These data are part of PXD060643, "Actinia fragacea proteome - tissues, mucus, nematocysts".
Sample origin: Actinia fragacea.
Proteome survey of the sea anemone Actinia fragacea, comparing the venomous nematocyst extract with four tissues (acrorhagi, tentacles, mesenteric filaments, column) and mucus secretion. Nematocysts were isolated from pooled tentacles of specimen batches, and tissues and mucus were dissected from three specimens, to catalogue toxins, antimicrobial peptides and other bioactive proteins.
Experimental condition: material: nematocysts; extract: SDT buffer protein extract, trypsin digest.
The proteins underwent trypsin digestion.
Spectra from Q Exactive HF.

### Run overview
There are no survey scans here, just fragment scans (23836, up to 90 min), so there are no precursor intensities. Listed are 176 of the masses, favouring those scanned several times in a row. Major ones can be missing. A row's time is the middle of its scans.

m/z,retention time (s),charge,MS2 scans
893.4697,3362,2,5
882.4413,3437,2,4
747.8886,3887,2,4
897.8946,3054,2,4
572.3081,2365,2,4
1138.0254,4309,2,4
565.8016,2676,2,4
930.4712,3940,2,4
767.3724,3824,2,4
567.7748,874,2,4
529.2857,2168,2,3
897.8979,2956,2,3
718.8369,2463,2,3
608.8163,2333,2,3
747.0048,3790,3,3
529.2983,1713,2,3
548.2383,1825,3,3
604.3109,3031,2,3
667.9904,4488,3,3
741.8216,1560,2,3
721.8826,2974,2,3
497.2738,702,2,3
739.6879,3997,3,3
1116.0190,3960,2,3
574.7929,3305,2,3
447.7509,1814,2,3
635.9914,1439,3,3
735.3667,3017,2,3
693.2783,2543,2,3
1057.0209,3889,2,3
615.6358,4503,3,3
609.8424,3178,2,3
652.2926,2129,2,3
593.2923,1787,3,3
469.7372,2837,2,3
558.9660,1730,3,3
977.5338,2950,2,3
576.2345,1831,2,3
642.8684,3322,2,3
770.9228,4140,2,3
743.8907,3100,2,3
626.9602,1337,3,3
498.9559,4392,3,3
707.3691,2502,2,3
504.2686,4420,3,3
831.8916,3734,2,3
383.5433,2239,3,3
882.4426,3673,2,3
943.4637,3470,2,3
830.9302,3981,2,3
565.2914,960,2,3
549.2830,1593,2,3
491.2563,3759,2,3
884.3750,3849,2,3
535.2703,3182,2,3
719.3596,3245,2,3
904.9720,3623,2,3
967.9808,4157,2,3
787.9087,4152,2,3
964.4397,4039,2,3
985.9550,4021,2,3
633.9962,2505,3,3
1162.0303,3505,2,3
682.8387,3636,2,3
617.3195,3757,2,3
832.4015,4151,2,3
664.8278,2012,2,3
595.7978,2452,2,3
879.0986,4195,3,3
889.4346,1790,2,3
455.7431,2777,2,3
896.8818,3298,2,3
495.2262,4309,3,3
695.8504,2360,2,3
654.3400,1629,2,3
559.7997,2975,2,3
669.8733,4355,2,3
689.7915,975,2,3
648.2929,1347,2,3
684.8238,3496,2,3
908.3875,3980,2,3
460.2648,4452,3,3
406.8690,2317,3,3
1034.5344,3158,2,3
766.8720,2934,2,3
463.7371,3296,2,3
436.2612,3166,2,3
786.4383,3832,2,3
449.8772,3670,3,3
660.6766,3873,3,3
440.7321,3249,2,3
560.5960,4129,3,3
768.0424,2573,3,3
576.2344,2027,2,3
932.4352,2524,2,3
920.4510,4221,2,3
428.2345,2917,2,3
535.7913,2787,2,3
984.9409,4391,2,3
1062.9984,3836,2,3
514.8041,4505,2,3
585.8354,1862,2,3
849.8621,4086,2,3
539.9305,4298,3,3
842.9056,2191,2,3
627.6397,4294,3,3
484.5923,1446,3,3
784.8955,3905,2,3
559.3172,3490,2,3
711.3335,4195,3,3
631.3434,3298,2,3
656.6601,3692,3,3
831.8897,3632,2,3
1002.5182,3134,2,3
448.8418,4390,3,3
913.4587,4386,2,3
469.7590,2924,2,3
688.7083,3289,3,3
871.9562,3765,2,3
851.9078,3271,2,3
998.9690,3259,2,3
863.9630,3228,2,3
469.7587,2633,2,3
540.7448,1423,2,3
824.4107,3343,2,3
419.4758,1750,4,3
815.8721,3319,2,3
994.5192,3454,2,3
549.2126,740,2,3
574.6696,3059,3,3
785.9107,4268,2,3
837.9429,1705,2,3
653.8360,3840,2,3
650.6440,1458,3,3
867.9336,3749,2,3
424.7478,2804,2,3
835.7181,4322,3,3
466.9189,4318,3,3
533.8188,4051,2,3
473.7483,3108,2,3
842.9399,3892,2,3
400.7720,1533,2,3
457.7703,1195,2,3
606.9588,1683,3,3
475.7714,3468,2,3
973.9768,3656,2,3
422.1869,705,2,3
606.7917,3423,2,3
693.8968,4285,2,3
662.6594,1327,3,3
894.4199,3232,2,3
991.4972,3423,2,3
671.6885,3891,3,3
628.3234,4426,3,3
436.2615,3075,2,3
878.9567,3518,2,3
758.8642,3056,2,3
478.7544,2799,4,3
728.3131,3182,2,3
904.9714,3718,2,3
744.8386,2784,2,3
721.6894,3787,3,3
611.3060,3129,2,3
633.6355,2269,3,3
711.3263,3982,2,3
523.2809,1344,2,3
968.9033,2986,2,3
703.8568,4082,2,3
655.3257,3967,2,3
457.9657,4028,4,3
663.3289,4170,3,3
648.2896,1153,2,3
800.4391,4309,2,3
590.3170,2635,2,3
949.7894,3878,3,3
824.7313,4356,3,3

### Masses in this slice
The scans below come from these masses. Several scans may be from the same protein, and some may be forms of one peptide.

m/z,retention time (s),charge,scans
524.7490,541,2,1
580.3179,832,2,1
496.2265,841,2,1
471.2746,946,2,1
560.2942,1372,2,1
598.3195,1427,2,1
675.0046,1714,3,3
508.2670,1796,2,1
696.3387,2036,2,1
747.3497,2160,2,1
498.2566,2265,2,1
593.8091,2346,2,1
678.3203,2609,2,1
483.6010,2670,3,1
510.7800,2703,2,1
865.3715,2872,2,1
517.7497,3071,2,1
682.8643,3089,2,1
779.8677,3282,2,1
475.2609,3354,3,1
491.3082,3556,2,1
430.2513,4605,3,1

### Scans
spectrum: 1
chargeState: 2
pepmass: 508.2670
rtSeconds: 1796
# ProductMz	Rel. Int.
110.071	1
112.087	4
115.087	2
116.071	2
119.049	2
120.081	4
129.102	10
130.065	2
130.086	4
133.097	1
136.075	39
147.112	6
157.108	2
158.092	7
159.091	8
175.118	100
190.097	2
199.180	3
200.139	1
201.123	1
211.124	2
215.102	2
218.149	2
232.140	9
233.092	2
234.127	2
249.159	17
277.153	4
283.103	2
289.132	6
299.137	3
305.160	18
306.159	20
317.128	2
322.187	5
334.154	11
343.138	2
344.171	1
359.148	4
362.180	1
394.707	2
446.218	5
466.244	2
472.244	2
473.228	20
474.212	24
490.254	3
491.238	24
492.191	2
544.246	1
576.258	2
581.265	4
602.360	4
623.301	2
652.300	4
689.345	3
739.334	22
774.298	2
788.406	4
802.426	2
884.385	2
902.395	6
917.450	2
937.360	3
Sequence: no reliable match

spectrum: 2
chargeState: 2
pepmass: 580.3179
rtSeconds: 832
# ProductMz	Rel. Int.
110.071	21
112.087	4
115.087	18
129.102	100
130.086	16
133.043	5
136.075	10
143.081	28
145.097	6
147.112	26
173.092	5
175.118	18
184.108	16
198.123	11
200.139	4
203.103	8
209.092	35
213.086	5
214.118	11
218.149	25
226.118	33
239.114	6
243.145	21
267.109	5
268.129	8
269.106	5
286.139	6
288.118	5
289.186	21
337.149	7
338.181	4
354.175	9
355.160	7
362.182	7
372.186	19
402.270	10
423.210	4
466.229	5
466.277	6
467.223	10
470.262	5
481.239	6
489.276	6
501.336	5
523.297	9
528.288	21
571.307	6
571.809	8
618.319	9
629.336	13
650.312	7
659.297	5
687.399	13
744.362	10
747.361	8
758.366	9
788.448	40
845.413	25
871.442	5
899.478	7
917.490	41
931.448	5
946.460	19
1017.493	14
Sequence: NKETGEVLAAK 0.99
Peak assignments: 147.112: y1, 218.149: y2, 289.186: y3, 402.270: y4, 501.336: y5, 687.399: y7, 788.448: y8, 917.490: y9, 523.297: y10++, 243.145: b2, 372.186: b3, 659.297: b6, 758.366: b7, 871.442: b8, 129.102: y1-H2O, 130.086: y1-NH3, 200.139: y2-H2O, 899.478: y9-H2O, 226.118: b2-NH3, 354.175: b3-H2O, 355.160: b3-NH3, 571.307: prec-H2O++, 571.809: prec-NH3++, 268.129: internal GEV-H2O, 286.139: internal GEV, 288.118: internal ETG
Further peaks fit a co-eluting peptide: AAATTDYYKR/2 at m/z 580.29, with 143.081: b2, 175.118: y1, 214.118: b3, 466.277: y3, 629.336: y4, 744.362: y5, 845.413: y6, 946.460: y7, 1017.493: y8

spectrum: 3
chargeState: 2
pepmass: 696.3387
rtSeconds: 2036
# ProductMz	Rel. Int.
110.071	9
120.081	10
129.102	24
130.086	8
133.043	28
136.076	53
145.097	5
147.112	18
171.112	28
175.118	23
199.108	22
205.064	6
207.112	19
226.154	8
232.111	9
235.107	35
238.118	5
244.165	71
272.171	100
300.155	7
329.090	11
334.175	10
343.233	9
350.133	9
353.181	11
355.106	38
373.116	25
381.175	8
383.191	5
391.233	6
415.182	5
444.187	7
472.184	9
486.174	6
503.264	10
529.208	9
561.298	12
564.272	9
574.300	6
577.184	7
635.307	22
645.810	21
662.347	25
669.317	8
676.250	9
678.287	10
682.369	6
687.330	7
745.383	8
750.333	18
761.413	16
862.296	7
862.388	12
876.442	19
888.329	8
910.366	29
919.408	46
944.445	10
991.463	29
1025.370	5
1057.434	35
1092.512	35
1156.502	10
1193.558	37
Sequence: TPTTDDVTSGLER 0.99
Peak assignments: 175.118: y1, 561.298: y5, 662.347: y6, 761.413: y7, 876.442: y8, 991.463: y9, 1092.512: y10, 1193.558: y11, 645.810: y12++, 199.108: b2, 300.155: b3, 383.191: b4-H2O, 171.112: a2, 687.330: prec-H2O++, 415.182: internal PTTD
Further peaks fit a co-eluting peptide: YAVFC(+57.02)DAGSSGTR/2 at m/z 695.81, with 235.107: b2, 334.175: b3, 564.272: y6, 635.307: y7, 750.333: y8, 910.366: y9, 1057.434: y10, 1156.502: y11

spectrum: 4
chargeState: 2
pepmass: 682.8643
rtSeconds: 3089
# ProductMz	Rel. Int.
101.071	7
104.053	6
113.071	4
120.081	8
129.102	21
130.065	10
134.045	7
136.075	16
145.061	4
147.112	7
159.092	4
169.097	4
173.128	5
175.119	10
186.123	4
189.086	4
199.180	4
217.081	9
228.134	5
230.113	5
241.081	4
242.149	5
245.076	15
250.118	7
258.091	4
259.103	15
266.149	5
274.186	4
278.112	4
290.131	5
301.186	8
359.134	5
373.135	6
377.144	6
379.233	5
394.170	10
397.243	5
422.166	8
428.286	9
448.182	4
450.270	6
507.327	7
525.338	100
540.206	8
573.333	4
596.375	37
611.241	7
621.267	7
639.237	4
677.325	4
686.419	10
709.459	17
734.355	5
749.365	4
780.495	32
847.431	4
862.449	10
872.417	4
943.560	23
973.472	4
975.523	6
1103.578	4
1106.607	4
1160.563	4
Sequence: GSNYYAIAPPALK 0.99
Peak assignments: 147.112: y1, 428.286: y4, 525.338: y5, 596.375: y6, 709.459: y7, 780.495: y8, 943.560: y9, 145.061: b2, 259.103: b3, 422.166: b4, 129.102: y1-H2O, 639.237: b6-NH3, 394.170: a4, 169.097: internal AP, 250.118: internal NY-CO, 266.149: internal APP, 278.112: internal NY, 379.233: internal IAPP, 136.075: Y immonium

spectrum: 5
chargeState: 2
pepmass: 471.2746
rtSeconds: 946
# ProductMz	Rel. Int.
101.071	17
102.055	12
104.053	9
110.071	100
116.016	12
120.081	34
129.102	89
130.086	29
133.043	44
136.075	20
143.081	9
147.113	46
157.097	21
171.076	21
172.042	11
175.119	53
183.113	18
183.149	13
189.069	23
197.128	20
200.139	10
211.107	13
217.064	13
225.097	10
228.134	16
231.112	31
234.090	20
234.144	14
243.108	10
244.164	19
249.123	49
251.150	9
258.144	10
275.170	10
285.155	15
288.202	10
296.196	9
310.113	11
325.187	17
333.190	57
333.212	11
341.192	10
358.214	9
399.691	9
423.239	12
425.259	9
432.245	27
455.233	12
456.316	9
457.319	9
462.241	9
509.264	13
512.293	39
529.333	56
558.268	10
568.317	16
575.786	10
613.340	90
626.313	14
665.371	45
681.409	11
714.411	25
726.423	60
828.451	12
Sequence: LNGQPVVSK 0.99
Peak assignments: 147.113: y1, 234.144: y2, 333.212: y3, 529.333: y5, 714.411: y7, 828.451: y8, 228.134: b2, 285.155: b3, 129.102: y1-H2O, 130.086: y1-NH3, 211.107: b2-NH3, 200.139: a2, 101.071: Q immonium
Further peaks fit a co-eluting peptide: C(+57.02)TDGNHLTSHLR/3 at m/z 470.89, with 175.119: y1, 288.202: y2, 425.259: y3, 512.293: y4, 613.340: y5, 726.423: y6

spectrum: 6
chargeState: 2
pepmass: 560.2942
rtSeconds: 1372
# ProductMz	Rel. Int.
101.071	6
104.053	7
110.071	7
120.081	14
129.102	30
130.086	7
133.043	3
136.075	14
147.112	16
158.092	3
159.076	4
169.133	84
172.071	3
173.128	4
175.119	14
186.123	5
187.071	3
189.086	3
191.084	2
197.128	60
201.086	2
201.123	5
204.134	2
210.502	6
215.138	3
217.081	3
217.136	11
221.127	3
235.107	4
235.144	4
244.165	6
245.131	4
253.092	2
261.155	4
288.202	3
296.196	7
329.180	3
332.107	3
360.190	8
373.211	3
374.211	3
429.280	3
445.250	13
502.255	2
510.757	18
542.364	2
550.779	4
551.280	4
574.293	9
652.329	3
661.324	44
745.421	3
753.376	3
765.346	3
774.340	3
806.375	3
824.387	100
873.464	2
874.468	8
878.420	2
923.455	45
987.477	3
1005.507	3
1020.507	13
Sequence: no reliable match

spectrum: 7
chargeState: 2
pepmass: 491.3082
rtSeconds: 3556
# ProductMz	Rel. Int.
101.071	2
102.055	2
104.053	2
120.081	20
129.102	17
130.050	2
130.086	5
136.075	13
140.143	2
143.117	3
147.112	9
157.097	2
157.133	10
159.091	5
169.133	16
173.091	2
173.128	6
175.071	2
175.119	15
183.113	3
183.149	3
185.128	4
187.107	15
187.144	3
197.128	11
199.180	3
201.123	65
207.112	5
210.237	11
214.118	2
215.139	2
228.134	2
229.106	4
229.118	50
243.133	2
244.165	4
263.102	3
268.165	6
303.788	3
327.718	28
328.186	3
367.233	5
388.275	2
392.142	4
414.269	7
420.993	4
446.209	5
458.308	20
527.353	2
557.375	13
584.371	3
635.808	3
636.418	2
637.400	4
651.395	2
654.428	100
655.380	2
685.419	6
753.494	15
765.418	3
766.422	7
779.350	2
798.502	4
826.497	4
Sequence: DIVPVAVLR 0.99
Peak assignments: 175.119: y1, 458.308: y4, 557.375: y5, 654.428: y6, 327.718: y6++, 753.494: y7, 229.118: b2, 328.186: b3, 637.400: y6-NH3, 201.123: a2, 169.133: internal VP-CO, 197.128: internal VP, 268.165: internal PVA, 367.233: internal VPVA

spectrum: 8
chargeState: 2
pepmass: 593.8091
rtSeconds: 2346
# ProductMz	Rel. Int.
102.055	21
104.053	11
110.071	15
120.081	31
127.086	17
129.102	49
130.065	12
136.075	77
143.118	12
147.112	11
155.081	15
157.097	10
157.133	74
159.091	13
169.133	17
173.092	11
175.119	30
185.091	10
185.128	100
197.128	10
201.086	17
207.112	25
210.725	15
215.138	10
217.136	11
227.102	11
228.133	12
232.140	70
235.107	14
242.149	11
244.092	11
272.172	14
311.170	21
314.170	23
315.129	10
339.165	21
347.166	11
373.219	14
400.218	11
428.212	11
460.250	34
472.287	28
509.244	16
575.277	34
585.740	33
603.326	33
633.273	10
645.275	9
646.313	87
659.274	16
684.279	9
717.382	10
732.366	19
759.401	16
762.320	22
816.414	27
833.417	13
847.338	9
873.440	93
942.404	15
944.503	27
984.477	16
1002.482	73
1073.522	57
Sequence: IAEGGIADLDGR 0.99
Peak assignments: 175.119: y1, 232.140: y2, 347.166: y3, 460.250: y4, 575.277: y5, 646.313: y6, 759.401: y7, 816.414: y8, 873.440: y9, 1002.482: y10, 1073.522: y11, 185.128: b2, 314.170: b3, 428.212: b5, 984.477: y10-H2O, 157.133: a2, 400.218: a5, 173.092: internal AE-CO, 201.086: internal AE, 228.133: internal GGI, 242.149: internal GIA, 244.092: internal EGG, 315.129: internal AEGG, 102.055: E immonium

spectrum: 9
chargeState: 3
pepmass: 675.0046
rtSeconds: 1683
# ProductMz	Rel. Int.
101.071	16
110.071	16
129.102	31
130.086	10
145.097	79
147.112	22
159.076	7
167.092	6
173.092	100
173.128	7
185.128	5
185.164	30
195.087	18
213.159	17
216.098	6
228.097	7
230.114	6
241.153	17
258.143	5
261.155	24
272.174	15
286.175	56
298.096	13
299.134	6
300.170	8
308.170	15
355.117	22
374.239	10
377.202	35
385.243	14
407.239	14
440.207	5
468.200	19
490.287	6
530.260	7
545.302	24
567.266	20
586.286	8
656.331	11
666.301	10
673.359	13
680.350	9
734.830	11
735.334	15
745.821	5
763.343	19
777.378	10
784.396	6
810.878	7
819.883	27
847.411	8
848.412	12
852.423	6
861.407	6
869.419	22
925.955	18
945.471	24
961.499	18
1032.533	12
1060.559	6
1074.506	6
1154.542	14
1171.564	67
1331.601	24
Sequence: not identified

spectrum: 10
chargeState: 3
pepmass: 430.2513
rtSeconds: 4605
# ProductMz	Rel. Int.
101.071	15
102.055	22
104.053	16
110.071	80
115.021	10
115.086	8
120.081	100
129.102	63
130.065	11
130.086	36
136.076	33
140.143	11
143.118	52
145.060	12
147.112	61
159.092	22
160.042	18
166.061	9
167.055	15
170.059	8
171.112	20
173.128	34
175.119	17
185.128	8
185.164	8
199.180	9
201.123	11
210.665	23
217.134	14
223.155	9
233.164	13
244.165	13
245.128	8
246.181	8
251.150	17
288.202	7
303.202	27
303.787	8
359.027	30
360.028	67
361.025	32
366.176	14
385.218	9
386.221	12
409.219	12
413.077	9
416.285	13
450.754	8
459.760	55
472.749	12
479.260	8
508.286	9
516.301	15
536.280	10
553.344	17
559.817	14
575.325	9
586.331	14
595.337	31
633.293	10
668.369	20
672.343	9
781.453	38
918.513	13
Sequence: VASLHLDHLGVK 0.99
Peak assignments: 147.112: y1, 246.181: y2, 303.202: y3, 416.285: y4, 553.344: y5, 668.369: y6, 781.453: y7, 918.513: y8, 459.760: y8++, 516.301: y9++, 559.817: y10++, 595.337: y11++, 171.112: b2, 508.286: b5, 129.102: y1-H2O, 130.086: y1-NH3, 450.754: y8-H2O++, 586.331: y11-H2O++, 143.118: a2, 366.176: internal HLD, 409.219: internal ASLH, 479.260: internal LHLD, 110.071: H immonium

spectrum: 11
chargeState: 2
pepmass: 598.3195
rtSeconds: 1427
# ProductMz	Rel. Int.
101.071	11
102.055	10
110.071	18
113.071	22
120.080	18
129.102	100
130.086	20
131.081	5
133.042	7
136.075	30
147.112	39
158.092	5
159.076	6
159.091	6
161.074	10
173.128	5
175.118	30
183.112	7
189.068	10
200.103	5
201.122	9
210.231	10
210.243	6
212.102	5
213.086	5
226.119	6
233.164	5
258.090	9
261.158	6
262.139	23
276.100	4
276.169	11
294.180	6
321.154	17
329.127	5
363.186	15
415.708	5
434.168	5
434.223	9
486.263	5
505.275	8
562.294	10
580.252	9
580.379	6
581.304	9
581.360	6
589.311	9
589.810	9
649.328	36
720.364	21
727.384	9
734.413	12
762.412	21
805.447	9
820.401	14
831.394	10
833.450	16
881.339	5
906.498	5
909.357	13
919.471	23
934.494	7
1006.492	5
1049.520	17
Sequence: RDTIYLATDK 0.99
Peak assignments: 147.112: y1, 262.139: y2, 363.186: y3, 434.223: y4, 486.263: b4, 649.328: b5, 762.412: b6, 833.450: b7, 934.494: b8, 1049.520: b9, 129.102: y1-H2O, 130.086: y1-NH3, 805.447: y7-H2O, 906.498: y8-H2O, 734.413: a6, 589.311: prec-H2O++, 589.810: prec-NH3++, 136.075: Y immonium

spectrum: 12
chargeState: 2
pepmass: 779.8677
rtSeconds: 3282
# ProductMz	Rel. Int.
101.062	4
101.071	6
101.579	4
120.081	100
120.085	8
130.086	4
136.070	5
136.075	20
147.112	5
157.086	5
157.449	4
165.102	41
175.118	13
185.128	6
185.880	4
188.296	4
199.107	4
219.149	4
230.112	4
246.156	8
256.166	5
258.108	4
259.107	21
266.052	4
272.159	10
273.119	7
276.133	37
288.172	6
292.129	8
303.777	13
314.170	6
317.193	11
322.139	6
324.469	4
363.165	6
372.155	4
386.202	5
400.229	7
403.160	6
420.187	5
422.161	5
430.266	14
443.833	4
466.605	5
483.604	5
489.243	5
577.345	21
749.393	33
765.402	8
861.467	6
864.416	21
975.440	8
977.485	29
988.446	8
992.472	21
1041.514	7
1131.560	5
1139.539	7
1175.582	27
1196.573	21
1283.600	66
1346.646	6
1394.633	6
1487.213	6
Sequence: FQSGFQDGDFIAAR 0.99
Peak assignments: 175.118: y1, 246.156: y2, 317.193: y3, 577.345: y5, 749.393: y7, 864.416: y8, 992.472: y9, 1139.539: y10, 1196.573: y11, 1283.600: y12, 276.133: b2, 363.165: b3, 420.187: b4, 1394.633: y13-NH3, 259.107: b2-NH3, 403.160: b4-NH3, 185.128: internal IA, 256.166: internal IAA, 273.119: internal QSG, 292.129: internal SGF, 101.071: Q immonium, 120.081: F immonium

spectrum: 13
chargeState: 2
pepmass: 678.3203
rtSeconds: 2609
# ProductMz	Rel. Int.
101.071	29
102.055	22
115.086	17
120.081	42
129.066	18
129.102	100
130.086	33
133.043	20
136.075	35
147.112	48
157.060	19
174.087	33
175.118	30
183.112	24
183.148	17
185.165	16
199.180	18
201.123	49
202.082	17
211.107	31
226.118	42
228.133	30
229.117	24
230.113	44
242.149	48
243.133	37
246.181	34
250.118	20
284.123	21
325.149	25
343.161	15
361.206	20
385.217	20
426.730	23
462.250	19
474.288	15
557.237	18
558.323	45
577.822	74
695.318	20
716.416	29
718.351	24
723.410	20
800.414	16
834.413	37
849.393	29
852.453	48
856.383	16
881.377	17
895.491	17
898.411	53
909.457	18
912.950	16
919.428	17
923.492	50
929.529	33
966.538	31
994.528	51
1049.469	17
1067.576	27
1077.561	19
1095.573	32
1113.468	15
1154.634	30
Sequence: EVNYMC(+57.02)PLNSK via the M+1 peak 0.90
Peak assignments: 147.112: y1, 558.323: y5, 718.351: y6, 849.393: y7, 229.117: b2, 343.161: b3, 129.102: y1-H2O, 130.086: y1-NH3, 211.107: b2-H2O, 325.149: b3-H2O, 102.055: a1, 201.123: a2, 133.043: C(cam) immonium, 136.075: Y immonium

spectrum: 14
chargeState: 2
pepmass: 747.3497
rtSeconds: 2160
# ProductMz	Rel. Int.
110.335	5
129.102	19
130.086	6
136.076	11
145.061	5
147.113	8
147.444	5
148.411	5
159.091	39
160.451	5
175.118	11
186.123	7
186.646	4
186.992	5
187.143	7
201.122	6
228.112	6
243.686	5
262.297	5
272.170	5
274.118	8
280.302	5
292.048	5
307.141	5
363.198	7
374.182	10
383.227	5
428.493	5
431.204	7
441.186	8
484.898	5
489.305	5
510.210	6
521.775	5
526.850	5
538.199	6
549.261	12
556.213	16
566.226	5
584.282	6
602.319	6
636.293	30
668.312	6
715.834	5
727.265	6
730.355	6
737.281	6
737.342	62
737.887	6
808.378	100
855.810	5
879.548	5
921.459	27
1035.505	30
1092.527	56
Sequence: AGSWGNLATSGESTR 0.99
Peak assignments: 175.118: y1, 363.198: y3, 549.261: y5, 636.293: y6, 737.342: y7, 808.378: y8, 921.459: y9, 1035.505: y10, 1092.527: y11, 441.186: b5-H2O, 556.213: b6-NH3, 668.312: b7-H2O, 145.061: internal GS, 274.118: internal SW, 159.091: W immonium

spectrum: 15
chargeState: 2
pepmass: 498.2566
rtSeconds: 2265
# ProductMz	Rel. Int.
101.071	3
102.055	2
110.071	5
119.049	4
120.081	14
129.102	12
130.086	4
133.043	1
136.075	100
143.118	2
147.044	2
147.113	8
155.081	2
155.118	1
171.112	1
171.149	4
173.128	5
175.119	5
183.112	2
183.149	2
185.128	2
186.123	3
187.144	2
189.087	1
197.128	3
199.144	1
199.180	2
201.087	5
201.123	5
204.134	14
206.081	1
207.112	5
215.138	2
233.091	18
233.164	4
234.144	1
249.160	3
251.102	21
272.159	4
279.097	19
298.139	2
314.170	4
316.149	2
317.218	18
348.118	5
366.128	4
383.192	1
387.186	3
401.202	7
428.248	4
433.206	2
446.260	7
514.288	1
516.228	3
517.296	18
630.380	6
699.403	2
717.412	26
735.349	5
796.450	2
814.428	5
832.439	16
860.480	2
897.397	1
Sequence: YDSLAELGK 0.99
Peak assignments: 147.113: y1, 204.134: y2, 317.218: y3, 446.260: y4, 517.296: y5, 630.380: y6, 717.412: y7, 832.439: y8, 279.097: b2, 366.128: b3, 129.102: y1-H2O, 130.086: y1-NH3, 186.123: y2-H2O, 428.248: y4-H2O, 699.403: y7-H2O, 814.428: y8-H2O, 348.118: b3-H2O, 251.102: a2, 143.118: internal LG-CO, 171.112: internal LG, 173.128: internal SL-CO, 183.112: internal SL-H2O, 185.128: internal LA, 201.087: internal AE, 201.123: internal SL, 272.159: internal SLA, 298.139: internal DSL-H2O, 314.170: internal LAE, 316.149: internal DSL, 387.186: internal DSLA, 401.202: internal SLAE, 102.055: E immonium, 136.075: Y immonium

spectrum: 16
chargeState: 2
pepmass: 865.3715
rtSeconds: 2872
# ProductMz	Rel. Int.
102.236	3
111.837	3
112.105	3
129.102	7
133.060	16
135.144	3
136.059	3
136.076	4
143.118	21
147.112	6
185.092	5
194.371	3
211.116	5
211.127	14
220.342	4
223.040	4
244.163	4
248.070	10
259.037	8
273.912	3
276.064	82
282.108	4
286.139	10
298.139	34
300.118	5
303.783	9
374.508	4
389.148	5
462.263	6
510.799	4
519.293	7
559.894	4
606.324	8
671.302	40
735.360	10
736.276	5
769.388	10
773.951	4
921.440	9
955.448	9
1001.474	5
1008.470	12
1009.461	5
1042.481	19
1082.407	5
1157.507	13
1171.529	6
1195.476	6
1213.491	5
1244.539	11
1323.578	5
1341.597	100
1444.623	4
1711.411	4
Sequence: DC(+57.02)IPSDSGEYSC(+57.02)VLK 0.99
Peak assignments: 147.112: y1, 519.293: y4, 606.324: y5, 769.388: y6, 955.448: y8, 1042.481: y9, 1157.507: y10, 1244.539: y11, 1341.597: y12, 671.302: y12++, 276.064: b2, 389.148: b3, 129.102: y1-H2O, 1323.578: y12-H2O, 248.070: a2, 185.092: internal PS, 282.108: internal PSD-H2O, 300.118: internal PSD, 136.076: Y immonium

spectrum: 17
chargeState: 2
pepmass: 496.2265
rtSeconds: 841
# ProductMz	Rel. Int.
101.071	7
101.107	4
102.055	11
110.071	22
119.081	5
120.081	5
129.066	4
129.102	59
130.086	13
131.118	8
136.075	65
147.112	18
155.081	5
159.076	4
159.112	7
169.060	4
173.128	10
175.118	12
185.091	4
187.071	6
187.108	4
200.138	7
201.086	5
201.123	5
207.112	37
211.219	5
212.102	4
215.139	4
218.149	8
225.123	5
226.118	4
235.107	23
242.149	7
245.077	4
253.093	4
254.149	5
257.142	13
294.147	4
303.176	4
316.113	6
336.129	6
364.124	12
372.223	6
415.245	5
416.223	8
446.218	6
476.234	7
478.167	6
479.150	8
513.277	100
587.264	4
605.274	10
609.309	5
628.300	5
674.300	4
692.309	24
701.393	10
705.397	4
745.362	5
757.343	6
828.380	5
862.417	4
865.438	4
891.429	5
Sequence: YAEDPPSGR 0.99
Peak assignments: 175.118: y1, 416.223: y4, 513.277: y5, 257.142: y5++, 628.300: y6, 757.343: y7, 828.380: y8, 235.107: b2, 207.112: a2, 316.113: internal AED, 102.055: E immonium, 136.075: Y immonium

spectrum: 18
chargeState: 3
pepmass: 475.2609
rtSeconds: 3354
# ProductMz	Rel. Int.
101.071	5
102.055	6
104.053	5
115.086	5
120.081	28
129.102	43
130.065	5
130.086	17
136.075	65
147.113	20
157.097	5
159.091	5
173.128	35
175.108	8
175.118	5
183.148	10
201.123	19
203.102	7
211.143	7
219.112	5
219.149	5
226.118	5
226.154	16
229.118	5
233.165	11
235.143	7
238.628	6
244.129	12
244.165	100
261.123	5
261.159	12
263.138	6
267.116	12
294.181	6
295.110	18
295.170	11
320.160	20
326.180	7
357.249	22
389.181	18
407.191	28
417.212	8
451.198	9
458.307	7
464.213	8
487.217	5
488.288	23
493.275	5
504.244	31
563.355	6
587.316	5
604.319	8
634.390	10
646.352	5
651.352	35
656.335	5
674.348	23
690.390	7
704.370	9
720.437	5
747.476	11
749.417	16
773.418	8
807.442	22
Sequence: DKYPIGVYMLPK 0.99
Peak assignments: 147.113: y1, 244.165: y2, 357.249: y3, 488.288: y4, 651.352: y5, 326.180: y5++, 807.442: y7, 244.129: b2, 407.191: b3, 504.244: b4, 674.348: b6, 773.418: b7, 129.102: y1-H2O, 130.086: y1-NH3, 226.154: y2-H2O, 646.352: y11-NH3++, 226.118: b2-H2O, 389.181: b3-H2O, 487.217: b4-NH3, 656.335: b6-H2O, 157.097: internal GV, 183.148: internal PI-CO, 211.143: internal PI, 235.143: internal VY-CO, 261.123: internal YP, 263.138: internal VY, 267.116: internal YM-CO, 295.110: internal YM, 320.160: internal GVY, 451.198: internal GVYM, 104.053: M immonium, 136.075: Y immonium

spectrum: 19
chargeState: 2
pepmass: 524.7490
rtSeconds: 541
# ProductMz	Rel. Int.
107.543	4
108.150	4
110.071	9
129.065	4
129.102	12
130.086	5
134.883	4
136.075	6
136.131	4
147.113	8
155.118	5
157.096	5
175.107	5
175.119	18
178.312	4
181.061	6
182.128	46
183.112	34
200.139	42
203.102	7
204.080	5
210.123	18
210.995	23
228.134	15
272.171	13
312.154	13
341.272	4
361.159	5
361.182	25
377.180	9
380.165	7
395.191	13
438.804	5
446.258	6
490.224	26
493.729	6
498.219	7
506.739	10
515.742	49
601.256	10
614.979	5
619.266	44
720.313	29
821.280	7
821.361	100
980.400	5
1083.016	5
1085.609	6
Sequence: QVTTEEGER 0.99
Peak assignments: 175.119: y1, 361.182: y3, 490.224: y4, 619.266: y5, 720.313: y6, 821.361: y7, 228.134: b2, 601.256: y5-H2O, 210.123: b2-H2O, 312.154: b3-NH3, 200.139: a2, 515.742: prec-H2O++, 175.107: internal TT-CO, 203.102: internal TT

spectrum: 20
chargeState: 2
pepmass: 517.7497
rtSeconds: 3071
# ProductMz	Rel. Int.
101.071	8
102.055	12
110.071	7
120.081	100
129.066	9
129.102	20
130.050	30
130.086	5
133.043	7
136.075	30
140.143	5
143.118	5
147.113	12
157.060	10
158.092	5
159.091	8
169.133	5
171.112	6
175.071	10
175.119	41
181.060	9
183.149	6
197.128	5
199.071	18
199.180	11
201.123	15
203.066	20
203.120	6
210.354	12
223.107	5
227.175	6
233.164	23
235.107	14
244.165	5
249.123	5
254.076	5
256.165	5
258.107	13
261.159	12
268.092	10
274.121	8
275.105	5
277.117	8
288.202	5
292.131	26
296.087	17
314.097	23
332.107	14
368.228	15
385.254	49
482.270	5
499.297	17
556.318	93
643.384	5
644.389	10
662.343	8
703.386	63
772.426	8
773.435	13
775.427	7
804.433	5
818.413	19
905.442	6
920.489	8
Sequence: (+42.01)-SSDFGNPLR 0.99
Peak assignments: 175.119: y1, 288.202: y2, 385.254: y3, 499.297: y4, 556.318: y5, 703.386: y6, 818.413: y7, 905.442: y8, 130.050: b1, 332.107: b3, 158.092: y1-NH3, 368.228: y3-NH3, 482.270: y4-NH3, 199.071: b2-H2O, 314.097: b3-H2O, 102.055: a1, 175.071: internal SD-CO, 203.066: internal SD, 120.081: F immonium

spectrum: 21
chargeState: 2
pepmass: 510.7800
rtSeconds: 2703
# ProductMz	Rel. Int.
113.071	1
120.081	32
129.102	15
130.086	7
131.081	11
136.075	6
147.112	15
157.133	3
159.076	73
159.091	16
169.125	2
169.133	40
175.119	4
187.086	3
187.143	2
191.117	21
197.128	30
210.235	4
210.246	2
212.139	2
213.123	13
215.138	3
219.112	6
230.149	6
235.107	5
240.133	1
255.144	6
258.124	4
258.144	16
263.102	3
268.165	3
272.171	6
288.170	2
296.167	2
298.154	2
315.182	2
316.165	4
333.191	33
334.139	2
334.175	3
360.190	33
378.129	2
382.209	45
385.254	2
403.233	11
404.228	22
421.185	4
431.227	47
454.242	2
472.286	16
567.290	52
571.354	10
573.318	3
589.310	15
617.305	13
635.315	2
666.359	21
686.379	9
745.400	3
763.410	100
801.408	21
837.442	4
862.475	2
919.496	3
Sequence: TGVPVYAWK 0.99
Peak assignments: 147.112: y1, 333.191: y2, 404.228: y3, 567.290: y4, 666.359: y5, 763.410: y6, 382.209: y6++, 862.475: y7, 919.496: y8, 159.076: b2, 258.144: b3, 129.102: y1-H2O, 130.086: y1-NH3, 315.182: y2-H2O, 316.165: y2-NH3, 240.133: b3-H2O, 131.081: a2, 230.149: a3, 169.133: internal VP-CO, 197.128: internal VP, 235.107: internal YA, 258.124: internal AW, 334.175: internal VYA, 360.190: internal PVY, 421.185: internal YAW, 431.227: internal PVYA, 617.305: internal PVYAW, 136.075: Y immonium, 159.091: W immonium
Further peaks fit a co-eluting peptide: AFDDVSLPR/2 at m/z 510.26, with 175.119: y1, 219.112: b2, 272.171: y2, 334.139: b3, 385.254: y3, 472.286: y4, 571.354: y5, 686.379: y6, 801.408: y7

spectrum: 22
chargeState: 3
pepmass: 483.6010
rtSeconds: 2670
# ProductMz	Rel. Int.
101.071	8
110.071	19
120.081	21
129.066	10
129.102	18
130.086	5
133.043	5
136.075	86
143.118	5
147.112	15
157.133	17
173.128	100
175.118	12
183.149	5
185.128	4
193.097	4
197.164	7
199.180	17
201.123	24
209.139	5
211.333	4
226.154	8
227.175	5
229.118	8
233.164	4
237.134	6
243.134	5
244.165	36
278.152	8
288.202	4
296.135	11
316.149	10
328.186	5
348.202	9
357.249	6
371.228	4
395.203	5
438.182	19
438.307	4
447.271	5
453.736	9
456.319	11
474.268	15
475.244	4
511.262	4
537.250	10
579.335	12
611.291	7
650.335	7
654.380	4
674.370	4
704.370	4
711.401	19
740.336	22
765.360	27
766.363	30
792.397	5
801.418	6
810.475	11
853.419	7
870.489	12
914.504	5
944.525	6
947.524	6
Sequence: AGYPLHVGPAELPK 0.99
Peak assignments: 147.112: y1, 244.165: y2, 357.249: y3, 654.380: y6, 711.401: y7, 810.475: y8, 947.524: y9, 474.268: y9++, 579.335: y11++, 129.066: b2, 129.102: y1-H2O, 130.086: y1-NH3, 226.154: y2-H2O, 101.071: a2, 348.202: internal PLH, 447.271: internal PLHV, 511.262: internal YPLH, 110.071: H immonium, 136.075: Y immonium
Further peaks fit a co-eluting peptide: SLDLVC(+57.02)MK/2 at m/z 483.24, with 201.123: b2, 278.152: y2, 316.149: b3, 438.182: y3, 537.250: y4, 650.335: y5, 765.360: y6

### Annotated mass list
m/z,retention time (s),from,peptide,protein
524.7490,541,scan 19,QVTTEEGER,Ras-related protein Rab-6A isoform X2 (A0A6P8I8V4)
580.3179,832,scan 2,NKETGEVLAAK,Titin-like isoform X3 (A0A6P8HDK5)
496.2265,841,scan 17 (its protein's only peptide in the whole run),YAEDPPSGR,RNA-binding protein 45-like (A0A6P8HZZ1) (rests on one peptide)
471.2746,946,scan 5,LNGQPVVSK,"Membrane-associated guanylate kinase, WW and PDZ domain-containing protein 3-like (A0A6P8HTZ1)"
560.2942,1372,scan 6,unlabelled,-
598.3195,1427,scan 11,RDTIYLATDK,Titin-like isoform X3 (A0A6P8HDK5)
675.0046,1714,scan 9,unlabelled,-
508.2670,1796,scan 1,unlabelled,-
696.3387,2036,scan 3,TPTTDDVTSGLER,Uncharacterized protein LOC116303790 (A0A6P8IQA1)
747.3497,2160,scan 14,AGSWGNLATSGESTR,"Membrane-associated guanylate kinase, WW and PDZ domain-containing protein 3-like (A0A6P8HTZ1)"
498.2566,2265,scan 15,YDSLAELGK,Titin-like isoform X3 (A0A6P8HDK5)
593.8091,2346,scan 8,IAEGGIADLDGR,"Membrane-associated guanylate kinase, WW and PDZ domain-containing protein 3-like (A0A6P8HTZ1)"
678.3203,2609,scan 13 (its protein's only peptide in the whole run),EVNYMC(+57.02)PLNSK via the M+1 peak,DNA damage-binding protein 1-like (A0A6P8HA27) (rests on one peptide)
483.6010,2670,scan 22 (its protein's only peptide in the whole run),AGYPLHVGPAELPK,Anoctamin (A0A6P8IN95) (rests on one peptide)
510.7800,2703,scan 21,TGVPVYAWK,Adenosylhomocysteinase (A0A6P8I4X0)
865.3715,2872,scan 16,DC(+57.02)IPSDSGEYSC(+57.02)VLK,Titin-like isoform X3 (A0A6P8HDK5)
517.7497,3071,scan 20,(+42.01)-SSDFGNPLR,Ras-related protein Rab-6A isoform X2 (A0A6P8I8V4)
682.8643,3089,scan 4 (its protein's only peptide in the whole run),GSNYYAIAPPALK,DNA damage-binding protein 1-like (A0A6P8HA27) (rests on one peptide)
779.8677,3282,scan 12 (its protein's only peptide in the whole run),FQSGFQDGDFIAAR,NHL repeat-containing protein 2-like (A0A6P8IVP3) (rests on one peptide)
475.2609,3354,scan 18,DKYPIGVYMLPK,Adenosylhomocysteinase (A0A6P8I4X0)
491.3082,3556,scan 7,DIVPVAVLR,Uncharacterized protein LOC116303790 (A0A6P8IQA1)
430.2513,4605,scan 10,VASLHLDHLGVK,Adenosylhomocysteinase (A0A6P8I4X0)

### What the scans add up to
- Scans 2, 11, 15 and 16: 4 peptides of Titin-like isoform X3 (LOC116288075, A0A6P8HDK5, Actinia tenebrosa). These scans cover residues 11374-11388, 13870-13879, 13885-13893 and 13904-13914 of its 15255 residues.
- Scans 3 and 7: 2 peptides of Uncharacterized protein LOC116303790 (LOC116303790, A0A6P8IQA1, Actinia tenebrosa). These scans cover residues 31-43 and 80-88 of its 968 residues.
- Scans 4 and 13: 2 peptides of DNA damage-binding protein 1-like (LOC116287078, A0A6P8HA27, Actinia tenebrosa). These scans cover residues 241-253 and 675-685 of its 1150 residues.
- Scans 5, 8 and 14: 3 peptides of Membrane-associated guanylate kinase, WW and PDZ domain-containing protein 3-like (LOC116295259, A0A6P8HTZ1, Actinia tenebrosa). These scans cover residues 452-460, 700-714 and 1390-1401 of its 1484 residues.
- Scans 10, 18 and 21: 3 peptides of Adenosylhomocysteinase (LOC116299112, A0A6P8I4X0, Actinia tenebrosa). These scans cover residues 97-105, 379-390 and 396-407 of its 434 residues.
- Scans 19 and 20: 2 peptides of Ras-related protein Rab-6A isoform X2 (LOC116300301, A0A6P8I8V4, Actinia tenebrosa). These scans cover residues 2-10 and 133-141 of its 208 residues.